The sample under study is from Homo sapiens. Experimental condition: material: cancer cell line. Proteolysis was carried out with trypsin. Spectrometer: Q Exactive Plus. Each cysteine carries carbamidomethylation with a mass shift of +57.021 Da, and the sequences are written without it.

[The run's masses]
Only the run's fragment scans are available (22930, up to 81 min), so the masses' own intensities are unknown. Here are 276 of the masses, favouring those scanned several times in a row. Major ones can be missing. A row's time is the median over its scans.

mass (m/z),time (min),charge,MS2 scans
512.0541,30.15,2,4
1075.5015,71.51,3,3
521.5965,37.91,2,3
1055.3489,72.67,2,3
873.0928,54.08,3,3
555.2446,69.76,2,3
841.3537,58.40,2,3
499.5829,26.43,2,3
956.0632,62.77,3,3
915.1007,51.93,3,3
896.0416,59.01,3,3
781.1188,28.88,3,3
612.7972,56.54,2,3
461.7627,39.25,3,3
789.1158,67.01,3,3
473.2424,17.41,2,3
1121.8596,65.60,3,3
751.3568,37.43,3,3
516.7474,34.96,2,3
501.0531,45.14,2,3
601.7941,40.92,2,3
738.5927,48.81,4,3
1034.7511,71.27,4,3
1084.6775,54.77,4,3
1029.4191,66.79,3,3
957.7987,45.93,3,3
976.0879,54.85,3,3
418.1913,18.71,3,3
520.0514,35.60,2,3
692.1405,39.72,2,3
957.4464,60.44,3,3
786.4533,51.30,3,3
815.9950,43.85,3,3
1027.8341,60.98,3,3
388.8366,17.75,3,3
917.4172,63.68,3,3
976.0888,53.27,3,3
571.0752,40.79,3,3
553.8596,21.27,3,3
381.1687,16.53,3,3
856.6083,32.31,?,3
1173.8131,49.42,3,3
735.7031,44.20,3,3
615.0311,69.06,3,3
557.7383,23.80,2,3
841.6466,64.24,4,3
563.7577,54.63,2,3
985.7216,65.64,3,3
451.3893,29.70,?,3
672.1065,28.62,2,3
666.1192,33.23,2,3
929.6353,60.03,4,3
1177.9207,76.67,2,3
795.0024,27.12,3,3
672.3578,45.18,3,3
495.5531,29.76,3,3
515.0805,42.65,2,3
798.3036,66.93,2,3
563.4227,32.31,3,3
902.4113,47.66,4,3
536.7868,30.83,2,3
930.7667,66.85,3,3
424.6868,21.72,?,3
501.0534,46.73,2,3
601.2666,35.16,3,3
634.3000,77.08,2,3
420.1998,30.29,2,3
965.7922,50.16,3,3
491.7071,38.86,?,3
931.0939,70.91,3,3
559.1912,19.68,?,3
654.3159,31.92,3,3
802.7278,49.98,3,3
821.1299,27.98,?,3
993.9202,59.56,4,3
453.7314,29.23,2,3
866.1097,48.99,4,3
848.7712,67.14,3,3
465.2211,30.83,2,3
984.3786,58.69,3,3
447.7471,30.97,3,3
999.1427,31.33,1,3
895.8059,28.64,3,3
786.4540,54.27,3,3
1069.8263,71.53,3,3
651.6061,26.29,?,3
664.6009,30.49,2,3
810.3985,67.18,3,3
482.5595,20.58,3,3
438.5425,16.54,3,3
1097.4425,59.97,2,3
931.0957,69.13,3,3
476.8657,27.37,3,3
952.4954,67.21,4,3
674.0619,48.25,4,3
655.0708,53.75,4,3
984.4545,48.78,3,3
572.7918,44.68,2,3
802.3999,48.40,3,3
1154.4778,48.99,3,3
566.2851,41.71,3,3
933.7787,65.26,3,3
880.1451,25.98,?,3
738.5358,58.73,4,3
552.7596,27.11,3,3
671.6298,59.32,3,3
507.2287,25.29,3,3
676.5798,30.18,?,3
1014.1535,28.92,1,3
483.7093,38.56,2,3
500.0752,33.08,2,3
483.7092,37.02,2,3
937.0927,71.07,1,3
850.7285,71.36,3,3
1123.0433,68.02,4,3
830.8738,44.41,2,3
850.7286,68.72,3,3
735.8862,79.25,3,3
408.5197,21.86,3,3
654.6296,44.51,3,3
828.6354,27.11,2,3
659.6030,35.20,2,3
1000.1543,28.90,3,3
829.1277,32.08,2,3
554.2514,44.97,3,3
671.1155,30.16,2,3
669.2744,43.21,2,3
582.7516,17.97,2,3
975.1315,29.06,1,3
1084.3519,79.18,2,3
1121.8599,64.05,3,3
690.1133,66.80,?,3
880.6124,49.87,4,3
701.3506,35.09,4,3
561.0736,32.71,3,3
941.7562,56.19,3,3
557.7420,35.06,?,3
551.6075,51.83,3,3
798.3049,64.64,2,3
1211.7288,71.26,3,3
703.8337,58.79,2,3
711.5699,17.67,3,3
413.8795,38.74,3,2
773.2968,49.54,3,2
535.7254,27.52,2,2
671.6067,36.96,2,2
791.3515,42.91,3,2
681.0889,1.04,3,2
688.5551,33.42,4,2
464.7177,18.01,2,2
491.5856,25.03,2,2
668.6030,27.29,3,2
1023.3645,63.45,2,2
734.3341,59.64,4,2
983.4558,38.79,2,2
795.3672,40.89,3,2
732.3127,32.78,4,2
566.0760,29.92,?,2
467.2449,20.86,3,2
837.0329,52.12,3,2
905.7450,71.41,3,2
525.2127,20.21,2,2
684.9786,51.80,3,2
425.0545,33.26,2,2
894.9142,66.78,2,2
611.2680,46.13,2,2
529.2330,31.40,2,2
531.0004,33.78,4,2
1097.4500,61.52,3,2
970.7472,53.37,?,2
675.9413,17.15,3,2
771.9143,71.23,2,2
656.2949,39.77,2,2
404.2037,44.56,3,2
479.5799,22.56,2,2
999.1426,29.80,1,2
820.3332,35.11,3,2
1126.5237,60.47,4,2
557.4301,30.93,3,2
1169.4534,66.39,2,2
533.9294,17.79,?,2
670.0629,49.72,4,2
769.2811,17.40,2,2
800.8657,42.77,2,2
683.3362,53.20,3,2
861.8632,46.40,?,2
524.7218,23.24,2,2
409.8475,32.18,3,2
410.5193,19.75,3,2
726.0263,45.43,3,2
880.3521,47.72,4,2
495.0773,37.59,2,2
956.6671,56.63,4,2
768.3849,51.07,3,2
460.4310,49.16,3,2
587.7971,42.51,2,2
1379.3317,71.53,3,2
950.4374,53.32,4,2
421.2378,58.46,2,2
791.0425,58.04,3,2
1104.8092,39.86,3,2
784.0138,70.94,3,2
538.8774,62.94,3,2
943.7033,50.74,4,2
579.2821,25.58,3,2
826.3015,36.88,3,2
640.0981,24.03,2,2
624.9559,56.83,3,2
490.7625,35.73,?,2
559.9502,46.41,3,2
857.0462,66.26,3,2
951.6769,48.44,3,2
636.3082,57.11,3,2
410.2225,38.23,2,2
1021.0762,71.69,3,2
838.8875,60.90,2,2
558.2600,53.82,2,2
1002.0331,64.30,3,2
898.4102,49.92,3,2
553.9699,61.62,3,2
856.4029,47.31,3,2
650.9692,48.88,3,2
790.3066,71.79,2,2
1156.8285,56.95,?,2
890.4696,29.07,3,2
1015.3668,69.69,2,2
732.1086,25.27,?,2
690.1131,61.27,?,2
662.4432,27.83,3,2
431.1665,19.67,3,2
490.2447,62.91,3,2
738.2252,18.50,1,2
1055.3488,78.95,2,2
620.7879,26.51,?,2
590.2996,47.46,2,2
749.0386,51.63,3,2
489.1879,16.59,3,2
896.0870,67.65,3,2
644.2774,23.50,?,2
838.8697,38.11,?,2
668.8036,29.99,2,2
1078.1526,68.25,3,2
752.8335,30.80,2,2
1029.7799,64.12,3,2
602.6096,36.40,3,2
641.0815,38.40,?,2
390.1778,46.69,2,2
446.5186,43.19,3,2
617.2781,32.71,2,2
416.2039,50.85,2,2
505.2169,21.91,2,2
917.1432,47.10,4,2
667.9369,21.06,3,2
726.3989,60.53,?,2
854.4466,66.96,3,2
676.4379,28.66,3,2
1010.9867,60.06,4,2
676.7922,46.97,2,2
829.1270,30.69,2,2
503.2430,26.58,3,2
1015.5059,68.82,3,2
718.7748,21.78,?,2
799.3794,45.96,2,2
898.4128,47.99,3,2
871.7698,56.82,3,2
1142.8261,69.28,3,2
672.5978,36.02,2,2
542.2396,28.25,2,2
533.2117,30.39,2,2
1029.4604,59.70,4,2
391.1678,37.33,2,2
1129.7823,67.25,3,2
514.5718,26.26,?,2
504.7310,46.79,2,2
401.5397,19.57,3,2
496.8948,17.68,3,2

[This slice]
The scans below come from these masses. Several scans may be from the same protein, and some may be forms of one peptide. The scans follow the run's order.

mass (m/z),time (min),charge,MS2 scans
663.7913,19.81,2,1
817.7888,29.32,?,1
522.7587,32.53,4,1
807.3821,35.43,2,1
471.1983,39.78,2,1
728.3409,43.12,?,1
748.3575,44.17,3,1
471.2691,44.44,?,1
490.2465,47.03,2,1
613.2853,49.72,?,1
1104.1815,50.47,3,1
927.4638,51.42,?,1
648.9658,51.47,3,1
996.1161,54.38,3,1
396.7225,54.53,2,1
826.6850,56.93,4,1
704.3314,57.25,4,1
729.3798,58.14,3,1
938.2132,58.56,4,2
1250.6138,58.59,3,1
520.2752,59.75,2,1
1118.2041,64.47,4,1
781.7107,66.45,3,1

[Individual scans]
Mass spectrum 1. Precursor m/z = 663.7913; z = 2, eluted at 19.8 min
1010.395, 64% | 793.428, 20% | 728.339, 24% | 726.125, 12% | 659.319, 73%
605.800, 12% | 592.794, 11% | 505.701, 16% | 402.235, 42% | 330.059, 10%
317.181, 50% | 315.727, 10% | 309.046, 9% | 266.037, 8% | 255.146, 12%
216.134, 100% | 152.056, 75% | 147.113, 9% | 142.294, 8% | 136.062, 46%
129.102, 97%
Match: SKTPSS(ph)PCPASK (probable); SKTPS(ph)SPCPASK (unlikely)
Peak labels for the leading candidate: y1-H2O (129.102), y1 (147.113), b2 (216.134), b3 (317.181), y4 (402.235), y9(2+) (505.701), y6 (659.319), y7-H3PO4 (728.339), y9 (1010.395)

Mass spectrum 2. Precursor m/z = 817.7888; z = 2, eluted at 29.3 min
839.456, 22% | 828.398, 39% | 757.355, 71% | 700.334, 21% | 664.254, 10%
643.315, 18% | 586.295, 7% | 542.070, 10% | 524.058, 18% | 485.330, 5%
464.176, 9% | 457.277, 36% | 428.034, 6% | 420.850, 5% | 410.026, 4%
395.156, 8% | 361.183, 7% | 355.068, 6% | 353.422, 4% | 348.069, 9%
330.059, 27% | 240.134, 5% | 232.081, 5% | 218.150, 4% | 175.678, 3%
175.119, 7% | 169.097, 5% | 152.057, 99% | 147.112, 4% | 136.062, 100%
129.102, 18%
Match: EVS(ph)DS(ph)EAGGGPQGER (confident)
Peak labels: y1 (175.119), y3 (361.183), y5 (586.295), y6 (643.315), y7 (700.334), y8 (757.355), y9 (828.398)

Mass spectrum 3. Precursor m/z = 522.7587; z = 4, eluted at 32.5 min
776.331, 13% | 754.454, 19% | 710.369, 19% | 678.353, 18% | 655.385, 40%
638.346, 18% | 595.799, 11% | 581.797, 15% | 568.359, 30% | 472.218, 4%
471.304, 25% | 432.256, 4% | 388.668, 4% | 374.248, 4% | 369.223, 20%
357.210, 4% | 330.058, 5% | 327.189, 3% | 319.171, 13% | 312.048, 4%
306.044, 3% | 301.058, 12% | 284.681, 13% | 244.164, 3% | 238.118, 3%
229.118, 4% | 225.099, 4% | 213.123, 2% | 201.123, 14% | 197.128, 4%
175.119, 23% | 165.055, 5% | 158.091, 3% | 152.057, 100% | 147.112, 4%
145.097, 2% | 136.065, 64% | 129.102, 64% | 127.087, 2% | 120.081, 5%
Match: KVEVDGSLS(ph)DSHVSPPAKR (possible); KVEVDGSLSDS(ph)HVSPPAKR (unlikely)
Peak labels for the leading candidate: y1-NH3 (158.091), y1 (175.119), y5(2+) (284.681), b3 (357.210), y7-NH3(2+) (369.223), y3 (374.248), y4 (471.304), y5 (568.359), y11-H3PO4(2+) (581.797), y12-H3PO4(2+) (638.346), y6 (655.385), y14-H3PO4(2+) (710.369), y7 (754.454)

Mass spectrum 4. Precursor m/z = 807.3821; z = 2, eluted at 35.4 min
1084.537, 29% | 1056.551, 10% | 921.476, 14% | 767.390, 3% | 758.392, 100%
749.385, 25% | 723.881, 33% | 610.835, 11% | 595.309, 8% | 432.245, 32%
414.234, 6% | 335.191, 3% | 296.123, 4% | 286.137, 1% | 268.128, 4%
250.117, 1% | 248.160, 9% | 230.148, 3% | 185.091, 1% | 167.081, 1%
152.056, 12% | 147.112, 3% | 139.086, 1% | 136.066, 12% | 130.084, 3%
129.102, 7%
Match: S(ph)PESRPSVVYPSTK (confident)
Peak labels: y1-H2O (129.102), y1-NH3 (130.084), y1 (147.112), b2-H3PO4 (167.081), internal PS (185.091), y2-H2O (230.148), y2 (248.160), internal PST-H2O (268.128), internal PST (286.137), b3-H3PO4 (296.123), y3 (335.191), y4-H2O (414.234), y4 (432.245), y5 (595.309), y11(2+) (610.835), y13(2+) (723.881), prec-H3PO4(2+) (758.392), b9-H3PO4 (921.476), b10-H3PO4 (1084.537)

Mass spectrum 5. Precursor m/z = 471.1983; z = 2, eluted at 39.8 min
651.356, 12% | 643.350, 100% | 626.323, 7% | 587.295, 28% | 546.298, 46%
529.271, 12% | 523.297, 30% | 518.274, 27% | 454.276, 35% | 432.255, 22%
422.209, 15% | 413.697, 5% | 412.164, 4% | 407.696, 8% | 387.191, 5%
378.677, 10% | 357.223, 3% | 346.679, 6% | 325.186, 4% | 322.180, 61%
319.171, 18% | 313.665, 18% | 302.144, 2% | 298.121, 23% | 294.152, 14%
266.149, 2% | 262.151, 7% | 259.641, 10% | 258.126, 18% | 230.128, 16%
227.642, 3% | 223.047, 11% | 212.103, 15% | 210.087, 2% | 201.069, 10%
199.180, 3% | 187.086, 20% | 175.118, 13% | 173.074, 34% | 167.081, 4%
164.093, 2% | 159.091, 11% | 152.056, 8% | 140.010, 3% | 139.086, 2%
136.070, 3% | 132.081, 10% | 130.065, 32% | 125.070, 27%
Match: S(ph)MPNLGSR (confident)
Peak labels: a1 (140.010), y1 (175.118), b2-H3PO4 (201.069), internal PN (212.103), y2 (262.151), b3-H3PO4 (298.121), y3-NH3 (302.144), y6-NH3(2+) (313.665), y3 (319.171), y6(2+) (322.180), internal PNL (325.186), b4-H3PO4 (412.164), prec-H3PO4(2+) (422.209), y4 (432.255), y5-NH3 (529.271), y5 (546.298), y6-NH3 (626.323), y6 (643.350)

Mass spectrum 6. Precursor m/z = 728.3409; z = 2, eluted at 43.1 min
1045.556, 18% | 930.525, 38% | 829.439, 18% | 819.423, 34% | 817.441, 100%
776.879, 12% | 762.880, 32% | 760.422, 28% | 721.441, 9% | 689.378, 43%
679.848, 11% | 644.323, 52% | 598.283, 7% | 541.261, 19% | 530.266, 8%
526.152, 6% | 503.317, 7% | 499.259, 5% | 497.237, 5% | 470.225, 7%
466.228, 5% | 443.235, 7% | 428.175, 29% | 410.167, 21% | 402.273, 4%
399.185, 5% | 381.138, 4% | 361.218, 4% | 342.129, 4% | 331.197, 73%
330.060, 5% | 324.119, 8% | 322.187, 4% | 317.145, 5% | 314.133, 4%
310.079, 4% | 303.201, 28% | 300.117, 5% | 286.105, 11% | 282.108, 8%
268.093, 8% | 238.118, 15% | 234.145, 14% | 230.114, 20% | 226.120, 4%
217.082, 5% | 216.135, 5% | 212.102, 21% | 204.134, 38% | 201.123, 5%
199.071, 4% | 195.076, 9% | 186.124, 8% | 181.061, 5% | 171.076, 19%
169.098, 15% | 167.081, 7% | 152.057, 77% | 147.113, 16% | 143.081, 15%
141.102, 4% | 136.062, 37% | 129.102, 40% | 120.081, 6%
Match: AAS(ph)TDLGAGETVVGK (probable); AAST(ph)DLGAGETVVGK (unlikely)
Peak labels for the leading candidate: y1-H2O (129.102), b2 (143.081), y1 (147.113), y2-H2O (186.124), y2 (204.134), b3-H3PO4 (212.102), y3 (303.201), b3 (310.079), y4 (402.273), b5-H3PO4 (428.175), y5 (503.317), b5 (526.152), b6-H3PO4 (541.261), b7-H3PO4 (598.283), y7 (689.378), y8 (760.422), y9 (817.441), y10 (930.525), y11 (1045.556)

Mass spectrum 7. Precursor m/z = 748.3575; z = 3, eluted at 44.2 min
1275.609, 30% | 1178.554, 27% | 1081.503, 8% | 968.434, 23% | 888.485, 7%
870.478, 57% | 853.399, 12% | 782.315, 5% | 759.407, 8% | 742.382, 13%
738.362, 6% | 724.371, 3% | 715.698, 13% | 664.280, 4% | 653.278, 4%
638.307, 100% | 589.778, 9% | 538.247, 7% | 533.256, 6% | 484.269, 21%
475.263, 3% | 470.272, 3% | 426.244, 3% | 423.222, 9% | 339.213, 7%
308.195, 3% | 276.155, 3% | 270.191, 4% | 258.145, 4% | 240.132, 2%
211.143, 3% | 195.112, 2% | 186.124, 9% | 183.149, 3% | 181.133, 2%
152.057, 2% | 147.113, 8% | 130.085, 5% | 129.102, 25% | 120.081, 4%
Match: RLS(ph)SASTGKPPLSVEDDFEK (likely); RLSS(ph)ASTGKPPLSVEDDFEK (unlikely)
Peak labels for the leading candidate: immonium F (120.081), y1-H2O (129.102), y1-NH3 (130.085), y1 (147.113), internal PL-CO (183.149), internal GK (186.124), internal PP (195.112), internal PL (211.143), y2-H2O (258.145), b2 (270.191), y2 (276.155), internal PPL (308.195), b3-H3PO4 (339.213), y3 (423.222), b4-H3PO4 (426.244), b10-H3PO4(2+) (484.269), b10(2+) (533.256), y4 (538.247), y10(2+) (589.778), y11(2+) (638.307), y5 (653.278), b6-H2O (664.280), prec-H3PO4(3+) (715.698), b8-H3PO4 (742.382), y6 (782.315), b16(2+) (853.399), b9-H3PO4 (870.478), y9 (1081.503), y10 (1178.554), y11 (1275.609)

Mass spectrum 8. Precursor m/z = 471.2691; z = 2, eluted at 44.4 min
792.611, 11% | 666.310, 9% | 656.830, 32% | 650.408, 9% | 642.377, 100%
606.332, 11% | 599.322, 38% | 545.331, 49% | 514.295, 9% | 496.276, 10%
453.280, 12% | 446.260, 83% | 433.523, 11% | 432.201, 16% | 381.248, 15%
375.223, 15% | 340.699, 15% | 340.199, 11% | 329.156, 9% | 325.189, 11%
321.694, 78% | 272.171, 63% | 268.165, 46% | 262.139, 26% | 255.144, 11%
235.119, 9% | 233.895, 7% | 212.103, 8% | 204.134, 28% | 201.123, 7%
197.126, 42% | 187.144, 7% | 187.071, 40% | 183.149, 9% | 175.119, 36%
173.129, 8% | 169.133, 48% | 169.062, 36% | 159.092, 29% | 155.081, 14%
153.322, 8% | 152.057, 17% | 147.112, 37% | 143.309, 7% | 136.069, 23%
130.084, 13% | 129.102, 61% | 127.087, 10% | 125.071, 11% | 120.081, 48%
Match: EGLPVALDK (confident)
Peak labels: y1-H2O (129.102), y1 (147.112), b2-H2O (169.062), b2 (187.071), y2 (262.139), internal GLP (268.165), y6(2+) (321.694), y3 (375.223), internal LPVA (381.248), y4 (446.260), b5 (496.276), y5 (545.331), y6 (642.377)

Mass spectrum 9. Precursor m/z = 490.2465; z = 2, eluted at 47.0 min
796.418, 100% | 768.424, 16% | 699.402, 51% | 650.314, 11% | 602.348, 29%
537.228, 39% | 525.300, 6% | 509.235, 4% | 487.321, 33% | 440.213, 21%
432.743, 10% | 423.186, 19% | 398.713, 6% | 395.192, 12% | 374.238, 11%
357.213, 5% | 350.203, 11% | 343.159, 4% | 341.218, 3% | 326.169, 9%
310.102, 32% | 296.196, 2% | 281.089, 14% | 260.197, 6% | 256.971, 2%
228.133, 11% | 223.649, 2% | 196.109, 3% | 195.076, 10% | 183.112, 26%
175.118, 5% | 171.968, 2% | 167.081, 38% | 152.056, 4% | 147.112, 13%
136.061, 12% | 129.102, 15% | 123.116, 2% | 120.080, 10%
Match: IS(ph)PDLNIK (confident)
Peak labels: y1-H2O (129.102), y1 (147.112), b2-H3PO4 (183.112), y2 (260.197), b2 (281.089), internal PDL (326.169), internal LNI (341.218), internal DLN (343.159), y6(2+) (350.203), y3-NH3 (357.213), y3 (374.238), b4-H3PO4 (395.192), internal PDLN (440.213), y4 (487.321), y5 (602.348), y6 (699.402), y7-H3PO4 (768.424)

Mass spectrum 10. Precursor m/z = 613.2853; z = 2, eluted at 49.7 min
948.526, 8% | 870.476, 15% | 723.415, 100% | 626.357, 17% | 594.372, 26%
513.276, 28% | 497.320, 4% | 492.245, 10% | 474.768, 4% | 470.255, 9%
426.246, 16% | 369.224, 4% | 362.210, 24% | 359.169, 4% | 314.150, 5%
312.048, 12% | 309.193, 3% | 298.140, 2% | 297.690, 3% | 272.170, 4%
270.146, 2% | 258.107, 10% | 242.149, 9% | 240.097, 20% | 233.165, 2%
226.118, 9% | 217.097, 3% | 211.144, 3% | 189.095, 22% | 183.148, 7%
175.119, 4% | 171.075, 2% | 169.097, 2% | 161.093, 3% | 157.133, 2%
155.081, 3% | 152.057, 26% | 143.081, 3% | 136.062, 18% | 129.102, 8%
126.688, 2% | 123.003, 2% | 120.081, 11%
Match: STS(ph)FPLSGPPR (likely); ST(ph)SFPLSGPPR (unlikely); S(ph)TSFPLSGPPR (unlikely)
Peak labels for the leading candidate: immonium F (120.081), internal GP (155.081), a2 (161.093), b2-H2O (171.075), y1 (175.119), internal PL-CO (183.148), internal PL (211.144), b3-H3PO4 (258.107), y2 (272.170), y7(2+) (362.210), y3 (369.224), y4 (426.246), y9-H3PO4(2+) (470.255), y5 (513.276), y6 (626.357), y7 (723.415), y8 (870.476)

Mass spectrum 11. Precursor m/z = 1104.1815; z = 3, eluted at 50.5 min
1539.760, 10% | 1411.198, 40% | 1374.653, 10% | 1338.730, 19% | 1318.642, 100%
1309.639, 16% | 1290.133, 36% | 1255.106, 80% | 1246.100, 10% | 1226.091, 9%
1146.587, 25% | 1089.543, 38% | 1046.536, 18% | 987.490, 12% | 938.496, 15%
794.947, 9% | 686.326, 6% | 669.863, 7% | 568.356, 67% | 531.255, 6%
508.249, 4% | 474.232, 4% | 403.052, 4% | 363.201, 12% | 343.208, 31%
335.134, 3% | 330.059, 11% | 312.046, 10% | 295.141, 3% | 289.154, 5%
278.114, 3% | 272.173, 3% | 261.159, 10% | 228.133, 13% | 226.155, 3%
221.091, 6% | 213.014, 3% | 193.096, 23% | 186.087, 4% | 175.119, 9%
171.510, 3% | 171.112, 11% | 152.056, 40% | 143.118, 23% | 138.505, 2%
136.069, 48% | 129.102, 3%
Match: GIGYGQGAGCLSTDTGEHLGLQFQQS(ph)PKPAR (probable)
Peak labels: a2 (143.118), b2 (171.112), y1 (175.119), internal GQ (186.087), internal GY-CO (193.096), internal GY (221.091), internal PK (226.155), b3 (228.133), internal GYG (278.114), y3 (343.208), y5 (568.356), y12-H3PO4(2+) (669.863), b8-H2O (686.326), y17-H3PO4(2+) (938.496), y17(2+) (987.490), y19-H3PO4(2+) (1046.536), y21-H3PO4(2+) (1146.587), y23-H3PO4(2+) (1255.106), y12-H3PO4 (1338.730)

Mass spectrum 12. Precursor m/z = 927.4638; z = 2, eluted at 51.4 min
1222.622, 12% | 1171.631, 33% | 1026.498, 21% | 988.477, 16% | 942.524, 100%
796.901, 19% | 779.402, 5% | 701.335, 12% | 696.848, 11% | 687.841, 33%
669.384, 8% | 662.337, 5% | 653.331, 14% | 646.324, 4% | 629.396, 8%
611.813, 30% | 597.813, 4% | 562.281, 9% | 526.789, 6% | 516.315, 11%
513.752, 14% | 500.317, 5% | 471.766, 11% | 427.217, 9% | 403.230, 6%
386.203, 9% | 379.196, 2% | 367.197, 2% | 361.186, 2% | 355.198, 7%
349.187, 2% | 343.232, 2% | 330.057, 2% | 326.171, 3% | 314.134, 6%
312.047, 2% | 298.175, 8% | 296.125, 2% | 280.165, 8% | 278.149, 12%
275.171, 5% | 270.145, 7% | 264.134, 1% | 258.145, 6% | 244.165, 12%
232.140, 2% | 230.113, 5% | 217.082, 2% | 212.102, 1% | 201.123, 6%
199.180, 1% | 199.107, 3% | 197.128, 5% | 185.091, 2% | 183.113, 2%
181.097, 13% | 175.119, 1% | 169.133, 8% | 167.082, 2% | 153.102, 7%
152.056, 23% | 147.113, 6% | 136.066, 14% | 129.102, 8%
Match: KEPVVGGT(ph)LS(ph)PLALANK (likely); PTVERGPPVTEEEWAR via the M+1 peak (unlikely)
Peak labels for the leading candidate: y1-H2O (129.102), y1 (147.113), b2 (258.145), b3 (355.198), y5 (516.315), y6 (629.396)

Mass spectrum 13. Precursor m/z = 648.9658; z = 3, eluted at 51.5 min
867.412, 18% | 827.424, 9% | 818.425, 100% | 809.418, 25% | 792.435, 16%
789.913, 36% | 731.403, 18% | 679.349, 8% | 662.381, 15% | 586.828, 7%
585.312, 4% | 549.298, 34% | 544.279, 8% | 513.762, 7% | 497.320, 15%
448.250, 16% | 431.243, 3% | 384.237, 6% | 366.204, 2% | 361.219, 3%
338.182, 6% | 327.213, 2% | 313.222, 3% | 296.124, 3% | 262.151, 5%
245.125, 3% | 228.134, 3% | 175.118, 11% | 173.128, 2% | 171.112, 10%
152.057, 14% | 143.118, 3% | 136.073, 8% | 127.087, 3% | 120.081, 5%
Match: LGGLRPES(ph)PES(ph)LTSVSR (confident)
Peak labels: a2 (143.118), b2 (171.112), y1 (175.118), b3 (228.134), y2-NH3 (245.125), y2 (262.151), internal GLR (327.213), y3 (361.219), y7-H3PO4(2+) (366.204), internal GGLR (384.237), y4 (448.250), b5 (497.320), y5 (549.298), y6 (662.381), y7-H3PO4 (731.403), b8-H3PO4 (792.435), y16-H3PO4(2+) (867.412)

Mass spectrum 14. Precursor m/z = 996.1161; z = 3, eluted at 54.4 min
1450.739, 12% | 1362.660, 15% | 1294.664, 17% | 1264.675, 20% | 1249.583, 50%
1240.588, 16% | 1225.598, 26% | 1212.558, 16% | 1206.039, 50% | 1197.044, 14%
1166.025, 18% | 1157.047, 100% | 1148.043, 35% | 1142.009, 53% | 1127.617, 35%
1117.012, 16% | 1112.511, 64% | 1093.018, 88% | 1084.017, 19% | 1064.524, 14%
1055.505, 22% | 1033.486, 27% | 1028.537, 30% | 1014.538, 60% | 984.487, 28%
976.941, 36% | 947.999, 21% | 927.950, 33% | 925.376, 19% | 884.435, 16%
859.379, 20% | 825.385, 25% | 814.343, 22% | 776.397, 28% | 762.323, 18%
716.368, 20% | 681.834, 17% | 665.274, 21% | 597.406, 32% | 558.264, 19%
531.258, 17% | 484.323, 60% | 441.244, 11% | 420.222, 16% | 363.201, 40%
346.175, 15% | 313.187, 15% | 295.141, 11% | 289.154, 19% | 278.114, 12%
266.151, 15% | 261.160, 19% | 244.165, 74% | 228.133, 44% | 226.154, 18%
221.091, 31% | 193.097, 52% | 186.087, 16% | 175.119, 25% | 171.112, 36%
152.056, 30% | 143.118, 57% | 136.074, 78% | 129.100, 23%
Against scan 11, the neutral mass is about 324.20 Da lighter. Recurring here: scan 11's b2 and b3. Shifted by that mass, divided by the ion's charge: scan 11's y5 to 244.165 (y2 here), y17(2+) to 825.385 (y14(2+) here).
Match: GIGYGQGAGCLSTDTGEHLGLQFQQS(ph)PK (confident)
Peak labels: immonium Y (136.074), a2 (143.118), b2 (171.112), internal GQ (186.087), internal GY-CO (193.097), internal GY (221.091), y2-H2O (226.154), b3 (228.133), y2 (244.165), internal GYG (278.114), y3-H3PO4 (313.187), y4-H3PO4 (441.244), b6-H2O (558.264), y11(2+) (681.834), y6-H3PO4 (716.368), y14-H3PO4(2+) (776.397), y6 (814.343), y14(2+) (825.385), y16-H3PO4(2+) (884.435), y7-NH3 (925.376), y17-H3PO4(2+) (927.950), y17(2+) (976.941), y18-H3PO4(2+) (984.487), y9-H3PO4 (1014.538), y18(2+) (1033.486), y8 (1055.505), y19-H3PO4(2+) (1064.524), y20-H3PO4(2+) (1093.018), y9 (1112.511), y10-H3PO4 (1127.617), y20(2+) (1142.009), y22-H3PO4(2+) (1157.047), y22-H2O(2+) (1197.044), y22(2+) (1206.039), y10 (1225.598), y24-H3PO4(2+) (1249.583), y11-H3PO4 (1264.675), y11 (1362.660), y13-H3PO4 (1450.739)

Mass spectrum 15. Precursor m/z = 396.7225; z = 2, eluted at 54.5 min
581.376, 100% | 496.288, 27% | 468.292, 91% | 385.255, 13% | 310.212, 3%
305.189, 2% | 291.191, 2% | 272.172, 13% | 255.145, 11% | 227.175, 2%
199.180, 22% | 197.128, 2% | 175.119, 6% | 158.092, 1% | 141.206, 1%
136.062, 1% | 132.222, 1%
Match: (pyro)-QAPAGLPR (likely)
Peak labels: y1-NH3 (158.092), y1 (175.119), y2-NH3 (255.145), y2 (272.172), y3 (385.255), y5-NH3 (496.288)

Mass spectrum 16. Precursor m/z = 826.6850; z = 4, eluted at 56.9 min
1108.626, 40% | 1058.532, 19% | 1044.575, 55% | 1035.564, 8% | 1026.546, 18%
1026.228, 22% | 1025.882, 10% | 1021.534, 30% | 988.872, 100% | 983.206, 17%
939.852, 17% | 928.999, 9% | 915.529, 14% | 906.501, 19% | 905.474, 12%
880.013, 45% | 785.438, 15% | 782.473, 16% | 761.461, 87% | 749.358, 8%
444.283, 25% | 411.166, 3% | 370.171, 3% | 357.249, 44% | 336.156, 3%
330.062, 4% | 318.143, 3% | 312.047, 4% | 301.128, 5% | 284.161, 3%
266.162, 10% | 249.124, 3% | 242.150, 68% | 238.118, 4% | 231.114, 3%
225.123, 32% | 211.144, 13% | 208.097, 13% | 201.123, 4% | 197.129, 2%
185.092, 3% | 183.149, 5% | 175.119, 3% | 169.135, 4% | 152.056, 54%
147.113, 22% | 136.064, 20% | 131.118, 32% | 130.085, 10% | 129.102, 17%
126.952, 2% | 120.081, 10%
Match: IQFTSLYHKEEAPAS(ph)PLRPLYPQISPLK (probable)
Peak labels: immonium F (120.081), y1-H2O (129.102), y1-NH3 (130.085), y1 (147.113), internal PL-CO (183.149), internal SP (185.092), internal SL (201.123), internal PL (211.144), b2-NH3 (225.123), internal FT-H2O (231.114), b2 (242.150), internal FT (249.124), internal HK (266.162), internal YH (301.128), internal FTS-H2O (318.143), internal FTS (336.156), y3 (357.249), y4 (444.283), b19(3+) (749.358), y13(2+) (761.461), y7 (782.473), y16-H3PO4(2+) (880.013), y17-H3PO4(2+) (915.529), y16(2+) (928.999), y26(3+) (1021.534), y19-H3PO4(2+) (1044.575), y20-H3PO4(2+) (1108.626)

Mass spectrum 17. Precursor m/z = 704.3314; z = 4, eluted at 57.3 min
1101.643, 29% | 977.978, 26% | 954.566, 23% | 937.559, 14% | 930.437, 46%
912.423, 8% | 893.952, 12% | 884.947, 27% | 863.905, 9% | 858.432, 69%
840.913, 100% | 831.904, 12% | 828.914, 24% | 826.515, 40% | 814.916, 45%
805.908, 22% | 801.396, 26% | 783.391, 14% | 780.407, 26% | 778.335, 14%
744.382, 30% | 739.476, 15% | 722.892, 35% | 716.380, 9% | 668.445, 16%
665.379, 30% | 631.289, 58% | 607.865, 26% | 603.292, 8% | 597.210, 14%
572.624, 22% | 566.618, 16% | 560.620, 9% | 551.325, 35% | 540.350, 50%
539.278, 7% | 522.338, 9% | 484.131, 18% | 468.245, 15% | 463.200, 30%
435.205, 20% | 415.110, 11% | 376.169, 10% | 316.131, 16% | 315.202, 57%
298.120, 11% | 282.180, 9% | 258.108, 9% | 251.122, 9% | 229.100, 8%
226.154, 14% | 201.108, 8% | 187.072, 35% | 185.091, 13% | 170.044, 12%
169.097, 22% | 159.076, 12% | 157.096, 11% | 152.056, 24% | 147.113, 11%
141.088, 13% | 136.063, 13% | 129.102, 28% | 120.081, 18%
Match: SPMFPALGEASS(ph)DDDLFQSAKPKPAK (probable)
Peak labels: immonium F (120.081), y1-H2O (129.102), y1 (147.113), a2 (157.096), internal AS (159.076), internal PA (169.097), b2 (185.091), internal GE (187.072), internal KP (226.154), internal PM (229.100), internal GEA (258.108), internal PAL (282.180), b3-H2O (298.120), y3 (315.202), b3 (316.131), internal PMF (376.169), a4 (435.205), b4 (463.200), internal PALGE (468.245), internal PALGEA (539.278), y5 (540.350), y10(2+) (551.325), a6 (603.292), y11(2+) (607.865), b6 (631.289), y12(2+) (665.379), y6 (668.445), y13(2+) (722.892), y7 (739.476), y14(2+) (780.407), b8-H2O (783.391), b8 (801.396), y15-H3PO4(2+) (814.916), y8 (826.515), y16-H3PO4(2+) (858.432), y15(2+) (863.905), y17-H3PO4(2+) (893.952), b9-H2O (912.423), b9 (930.437), y9 (954.566), y10 (1101.643)

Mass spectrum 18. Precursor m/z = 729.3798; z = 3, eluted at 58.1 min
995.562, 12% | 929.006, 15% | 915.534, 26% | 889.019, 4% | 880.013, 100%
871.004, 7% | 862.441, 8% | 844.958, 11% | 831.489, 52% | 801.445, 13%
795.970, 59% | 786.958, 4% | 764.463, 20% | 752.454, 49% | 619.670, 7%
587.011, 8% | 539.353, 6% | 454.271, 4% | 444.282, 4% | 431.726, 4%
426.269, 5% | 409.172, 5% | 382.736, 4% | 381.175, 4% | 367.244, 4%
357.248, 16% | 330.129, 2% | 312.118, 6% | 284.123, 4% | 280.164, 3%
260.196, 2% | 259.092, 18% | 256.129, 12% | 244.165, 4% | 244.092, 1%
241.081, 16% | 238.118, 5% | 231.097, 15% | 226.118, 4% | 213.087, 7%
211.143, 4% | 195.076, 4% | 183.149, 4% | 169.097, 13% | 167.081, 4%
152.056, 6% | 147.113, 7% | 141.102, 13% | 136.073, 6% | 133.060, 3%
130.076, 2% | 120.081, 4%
Compared with scan 16, this peptide measures about 1117.59 Da lighter. The peaks in common include scan 16's y1, y3 and y16(2+).
Match: EEAPASPLRPLYPQIS(ph)PLK (confident)
Peak labels: internal AP-CO (141.102), y1 (147.113), internal AP (169.097), internal PL-CO (183.149), internal PL (211.143), internal PQ (226.118), a2 (231.097), internal PAS-H2O (238.118), b2-H2O (241.081), internal PAS (256.129), b2 (259.092), y2 (260.196), b3-H2O (312.118), b3 (330.129), y3 (357.248), internal PLR (367.244), y7-H3PO4(2+) (382.736), b4-H2O (409.172), y4-H3PO4 (426.269), y7(2+) (431.726), y5-H3PO4 (539.353), y16(3+) (619.670), y13-H3PO4(2+) (752.454), y7-H3PO4 (764.463), y14-H3PO4(2+) (795.970), y13(2+) (801.445), y15-H3PO4(2+) (831.489), y14(2+) (844.958), y7 (862.441), y16-H3PO4(2+) (880.013), y17-H3PO4(2+) (915.534), y16(2+) (929.006)

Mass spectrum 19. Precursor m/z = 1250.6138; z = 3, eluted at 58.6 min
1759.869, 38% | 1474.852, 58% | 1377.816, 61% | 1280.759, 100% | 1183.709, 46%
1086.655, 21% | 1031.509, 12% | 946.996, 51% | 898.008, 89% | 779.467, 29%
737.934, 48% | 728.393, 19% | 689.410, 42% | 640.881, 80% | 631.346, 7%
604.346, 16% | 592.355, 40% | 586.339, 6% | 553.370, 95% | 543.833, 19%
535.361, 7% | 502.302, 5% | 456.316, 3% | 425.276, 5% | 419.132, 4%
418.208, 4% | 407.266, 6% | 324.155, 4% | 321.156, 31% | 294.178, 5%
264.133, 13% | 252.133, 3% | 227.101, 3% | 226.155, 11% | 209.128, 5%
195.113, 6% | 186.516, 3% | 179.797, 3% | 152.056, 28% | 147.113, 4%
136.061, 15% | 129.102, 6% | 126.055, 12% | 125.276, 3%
Match: KPSKYPLCSADAAVS(ph)TTPPGS(ph)PPPPPPLPEPPVLK (possible); KPSKYPLCSADAAVSTT(ph)PPGS(ph)PPPPPPLPEPPVLK (unlikely); KPSKYPLCS(ph)ADAAVSTTPPGS(ph)PPPPPPLPEPPVLK (unlikely); KPSKYPLCSADAAVST(ph)TPPGS(ph)PPPPPPLPEPPVLK (unlikely)
Peak labels for the leading candidate: y1-H2O (129.102), y1 (147.113), internal PP (195.113), b2-NH3 (209.128), b2 (226.155), internal PE (227.101), internal PPG (252.133), internal PPV (294.178), internal PEP (324.155), internal PPVL (407.266), internal PPGS(ph) (419.132), y4 (456.316), internal KYPL (502.302), y10(2+) (543.833), y5 (553.370), b5-H2O (586.339), y11(2+) (592.355), b5 (604.346), internal PPPLPE (631.346), y12(2+) (640.881), y13(2+) (689.410), y14(2+) (737.934), y7 (779.467), y18-H3PO4(2+) (898.008), y18(2+) (946.996), y10 (1086.655), y11 (1183.709), y12 (1280.759), y13 (1377.816), y14 (1474.852), b17-H3PO4 (1759.869)

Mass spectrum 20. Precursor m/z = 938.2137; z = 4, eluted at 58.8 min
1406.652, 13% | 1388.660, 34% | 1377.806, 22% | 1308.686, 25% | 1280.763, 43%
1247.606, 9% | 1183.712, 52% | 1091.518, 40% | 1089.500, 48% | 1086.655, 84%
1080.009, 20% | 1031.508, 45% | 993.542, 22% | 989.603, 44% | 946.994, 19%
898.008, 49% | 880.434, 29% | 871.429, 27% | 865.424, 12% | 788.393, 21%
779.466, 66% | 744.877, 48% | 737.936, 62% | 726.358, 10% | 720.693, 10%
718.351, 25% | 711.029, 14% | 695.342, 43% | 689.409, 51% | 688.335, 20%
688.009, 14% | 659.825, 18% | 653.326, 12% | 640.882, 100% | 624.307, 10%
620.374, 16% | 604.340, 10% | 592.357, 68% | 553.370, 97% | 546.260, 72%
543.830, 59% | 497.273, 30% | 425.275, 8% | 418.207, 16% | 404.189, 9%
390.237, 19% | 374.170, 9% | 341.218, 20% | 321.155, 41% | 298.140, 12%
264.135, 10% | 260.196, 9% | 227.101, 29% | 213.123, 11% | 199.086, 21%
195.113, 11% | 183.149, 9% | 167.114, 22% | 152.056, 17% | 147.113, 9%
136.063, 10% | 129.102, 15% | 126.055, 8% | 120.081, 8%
Match: KPSKYPLCSADAAVSTT(ph)PPGS(ph)PPPPPPLPEPPVLK (probable); KPSKYPLCSADAAVST(ph)TPPGS(ph)PPPPPPLPEPPVLK (unlikely)
Peak labels for the leading candidate: y1-H2O (129.102), y1 (147.113), internal PP (195.113), internal PE (227.101), y2 (260.196), y7(2+) (390.237), y10(2+) (543.830), y5 (553.370), y11(2+) (592.357), b5 (604.340), b11(2+) (624.307), y12(2+) (640.882), b12(2+) (659.825), y13(2+) (689.409), b13(2+) (695.342), y14(2+) (737.936), b14(2+) (744.877), y7 (779.466), b15(2+) (788.393), b17-H3PO4(2+) (880.434), y18-H3PO4(2+) (898.008), y18(2+) (946.994), y9 (989.603), y10 (1086.655), b21-H3PO4(2+) (1089.500), y11 (1183.712), b11 (1247.606), y12 (1280.763), y13 (1377.806), y27(2+) (1388.660)

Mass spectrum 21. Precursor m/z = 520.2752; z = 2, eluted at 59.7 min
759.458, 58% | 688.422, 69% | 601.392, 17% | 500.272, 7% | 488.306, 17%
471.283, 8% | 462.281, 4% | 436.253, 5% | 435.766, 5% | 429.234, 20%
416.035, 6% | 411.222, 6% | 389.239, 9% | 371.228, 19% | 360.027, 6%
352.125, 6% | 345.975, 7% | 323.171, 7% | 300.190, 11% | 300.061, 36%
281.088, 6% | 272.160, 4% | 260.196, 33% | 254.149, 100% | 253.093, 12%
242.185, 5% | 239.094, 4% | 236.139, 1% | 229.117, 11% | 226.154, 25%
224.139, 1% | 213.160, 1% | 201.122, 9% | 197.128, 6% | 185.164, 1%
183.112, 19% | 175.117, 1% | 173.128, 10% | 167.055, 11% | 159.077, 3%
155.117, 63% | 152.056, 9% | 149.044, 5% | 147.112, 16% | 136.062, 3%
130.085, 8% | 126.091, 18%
Match: S(ph)LASLVEIK (confident)
Peak labels: y1-NH3 (130.085), y1 (147.112), internal AS (159.077), internal SL-CO (173.128), b2-H3PO4 (183.112), internal LV-CO (185.164), internal SL (201.122), internal LV (213.160), internal VE (229.117), y2-H2O (242.185), a2 (253.093), b3-H3PO4 (254.149), y2 (260.196), internal LAS (272.160), b2 (281.088), internal SLV (300.190), b3 (352.125), y3-H2O (371.228), y3 (389.239), internal SLVE (429.234), prec-H3PO4(2+) (471.283), y4 (488.306), y5 (601.392), y6 (688.422), y7 (759.458)

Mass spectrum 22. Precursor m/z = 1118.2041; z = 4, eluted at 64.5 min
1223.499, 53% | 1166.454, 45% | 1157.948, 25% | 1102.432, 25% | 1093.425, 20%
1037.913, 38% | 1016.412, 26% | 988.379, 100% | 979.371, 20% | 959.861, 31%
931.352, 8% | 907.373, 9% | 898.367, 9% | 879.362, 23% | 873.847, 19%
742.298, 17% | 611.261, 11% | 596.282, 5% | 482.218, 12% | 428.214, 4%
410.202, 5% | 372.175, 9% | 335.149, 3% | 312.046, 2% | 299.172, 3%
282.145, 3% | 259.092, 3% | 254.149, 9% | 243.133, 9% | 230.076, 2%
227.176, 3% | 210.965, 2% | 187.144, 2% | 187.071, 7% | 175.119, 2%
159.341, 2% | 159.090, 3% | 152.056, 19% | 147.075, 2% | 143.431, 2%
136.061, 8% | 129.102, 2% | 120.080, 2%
Match: EGIQWEAKEDNS(ph)EGEEILEEVGGDLEEEDDHHMEFCR (probable)
Peak labels: immonium F (120.080), immonium W (159.090), y1 (175.119), b2 (187.071), internal IL (227.176), internal DN (230.076), internal EI (243.133), internal EE (259.092), b3-H2O (282.145), internal GIQ (299.172), y2 (335.149), internal EEI (372.175), b4-H2O (410.202), b4 (428.214), y3 (482.218), b5-H2O (596.282), y4 (611.261), y5 (742.298), y13(2+) (873.847), y6 (879.362), b16-H3PO4(2+) (907.373), y14(2+) (931.352), y15(2+) (959.861), y16-H2O(2+) (979.371), y16(2+) (988.379), y7 (1016.412), y17(2+) (1037.913), y18-H2O(2+) (1093.425), y18(2+) (1102.432), y19-H2O(2+) (1157.948), y20(2+) (1223.499)

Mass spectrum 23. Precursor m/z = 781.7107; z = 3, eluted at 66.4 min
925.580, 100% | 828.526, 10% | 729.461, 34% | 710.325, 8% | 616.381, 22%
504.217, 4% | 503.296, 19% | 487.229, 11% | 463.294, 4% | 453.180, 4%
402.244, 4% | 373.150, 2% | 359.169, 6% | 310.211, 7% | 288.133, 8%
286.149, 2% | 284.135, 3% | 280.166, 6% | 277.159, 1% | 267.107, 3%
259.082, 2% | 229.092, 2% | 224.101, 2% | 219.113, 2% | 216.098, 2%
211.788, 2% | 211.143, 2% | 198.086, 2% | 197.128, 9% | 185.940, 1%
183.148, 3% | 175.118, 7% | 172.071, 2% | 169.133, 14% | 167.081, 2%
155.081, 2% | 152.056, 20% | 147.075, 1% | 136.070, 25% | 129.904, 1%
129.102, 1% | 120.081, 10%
Match: FAQS(ph)APGS(ph)PLSSQPVLITVQR (possible); FAQSAPGS(ph)PLS(ph)SQPVLITVQR (unlikely); FAQS(ph)APGSPLS(ph)SQPVLITVQR (unlikely); FAQSAPGS(ph)PLSS(ph)QPVLITVQR (unlikely)
Peak labels for the leading candidate: immonium F (120.081), internal PG (155.081), internal PV-CO (169.133), y1 (175.118), internal PL-CO (183.148), internal PV (197.128), internal SQ-H2O (198.086), internal PL (211.143), internal SQ (216.098), b2 (219.113), y2-NH3 (286.149), internal PVL (310.211), y3 (402.244), y8(2+) (463.294), b5-H3PO4 (487.229), y4 (503.296), y5 (616.381), y6 (729.461), y7 (828.526), y8 (925.580)

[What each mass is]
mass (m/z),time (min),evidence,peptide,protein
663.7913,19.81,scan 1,SKTPSS(ph)PCPASK (site uncertain),INCENP
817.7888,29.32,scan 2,EVS(ph)DS(ph)EAGGGPQGER,HIRIP3
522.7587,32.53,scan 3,KVEVDGSLS(ph)DSHVSPPAKR (site uncertain),ATAD2B
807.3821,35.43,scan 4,S(ph)PESRPSVVYPSTK,HELZ
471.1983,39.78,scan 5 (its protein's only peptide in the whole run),S(ph)MPNLGSR,ADGRL3 (rests on one peptide)
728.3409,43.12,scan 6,AAS(ph)TDLGAGETVVGK (site uncertain),R3HDM1
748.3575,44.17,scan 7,RLS(ph)SASTGKPPLSVEDDFEK (site uncertain),ZC3H11A (or a close relative)
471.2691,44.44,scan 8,EGLPVALDK,RTRAF
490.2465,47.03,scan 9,IS(ph)PDLNIK,CDCA2
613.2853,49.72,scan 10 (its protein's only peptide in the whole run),STS(ph)FPLSGPPR (site uncertain),RUBCN (rests on one peptide)
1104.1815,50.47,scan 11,GIGYGQGAGCLSTDTGEHLGLQFQQS(ph)PKPAR,CSRP3
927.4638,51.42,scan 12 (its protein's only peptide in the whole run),KEPVVGGT(ph)LS(ph)PLALANK (uncertain),"PER1, if the peptide is right (rests on one peptide)"
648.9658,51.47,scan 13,LGGLRPES(ph)PES(ph)LTSVSR,CCDC86
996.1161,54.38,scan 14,GIGYGQGAGCLSTDTGEHLGLQFQQS(ph)PK,CSRP3
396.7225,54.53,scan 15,(pyro)-QAPAGLPR (uncertain),"ZNF777, if the peptide is right"
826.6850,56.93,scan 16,IQFTSLYHKEEAPAS(ph)PLRPLYPQISPLK,FOXK1
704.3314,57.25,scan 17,SPMFPALGEASS(ph)DDDLFQSAKPKPAK,WASHC2A (or a close relative)
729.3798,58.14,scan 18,EEAPASPLRPLYPQIS(ph)PLK,FOXK1
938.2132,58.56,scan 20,KPSKYPLCSADAAVSTT(ph)PPGS(ph)PPPPPPLPEPPVLK (site uncertain),DIDO1
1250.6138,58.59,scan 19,KPSKYPLCSADAAVS(ph)TTPPGS(ph)PPPPPPLPEPPVLK (site uncertain),DIDO1
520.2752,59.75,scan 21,S(ph)LASLVEIK,KIF21B
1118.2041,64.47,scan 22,EGIQWEAKEDNS(ph)EGEEILEEVGGDLEEEDDHHMEFCR,CHD4
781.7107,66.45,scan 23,FAQS(ph)APGS(ph)PLSSQPVLITVQR (uncertain),"FOXK2, if the peptide is right"

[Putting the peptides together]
- Scans 11 and 14: 2 peptides of Cysteine and glycine-rich protein 3 (CSRP3, P50461). These scans cover residues 70-100 of its 194 residues.
- Scans 16 and 18: 2 peptides of Forkhead box protein K1 (FOXK1, P85037). These scans cover residues 199-226 of its 733 residues.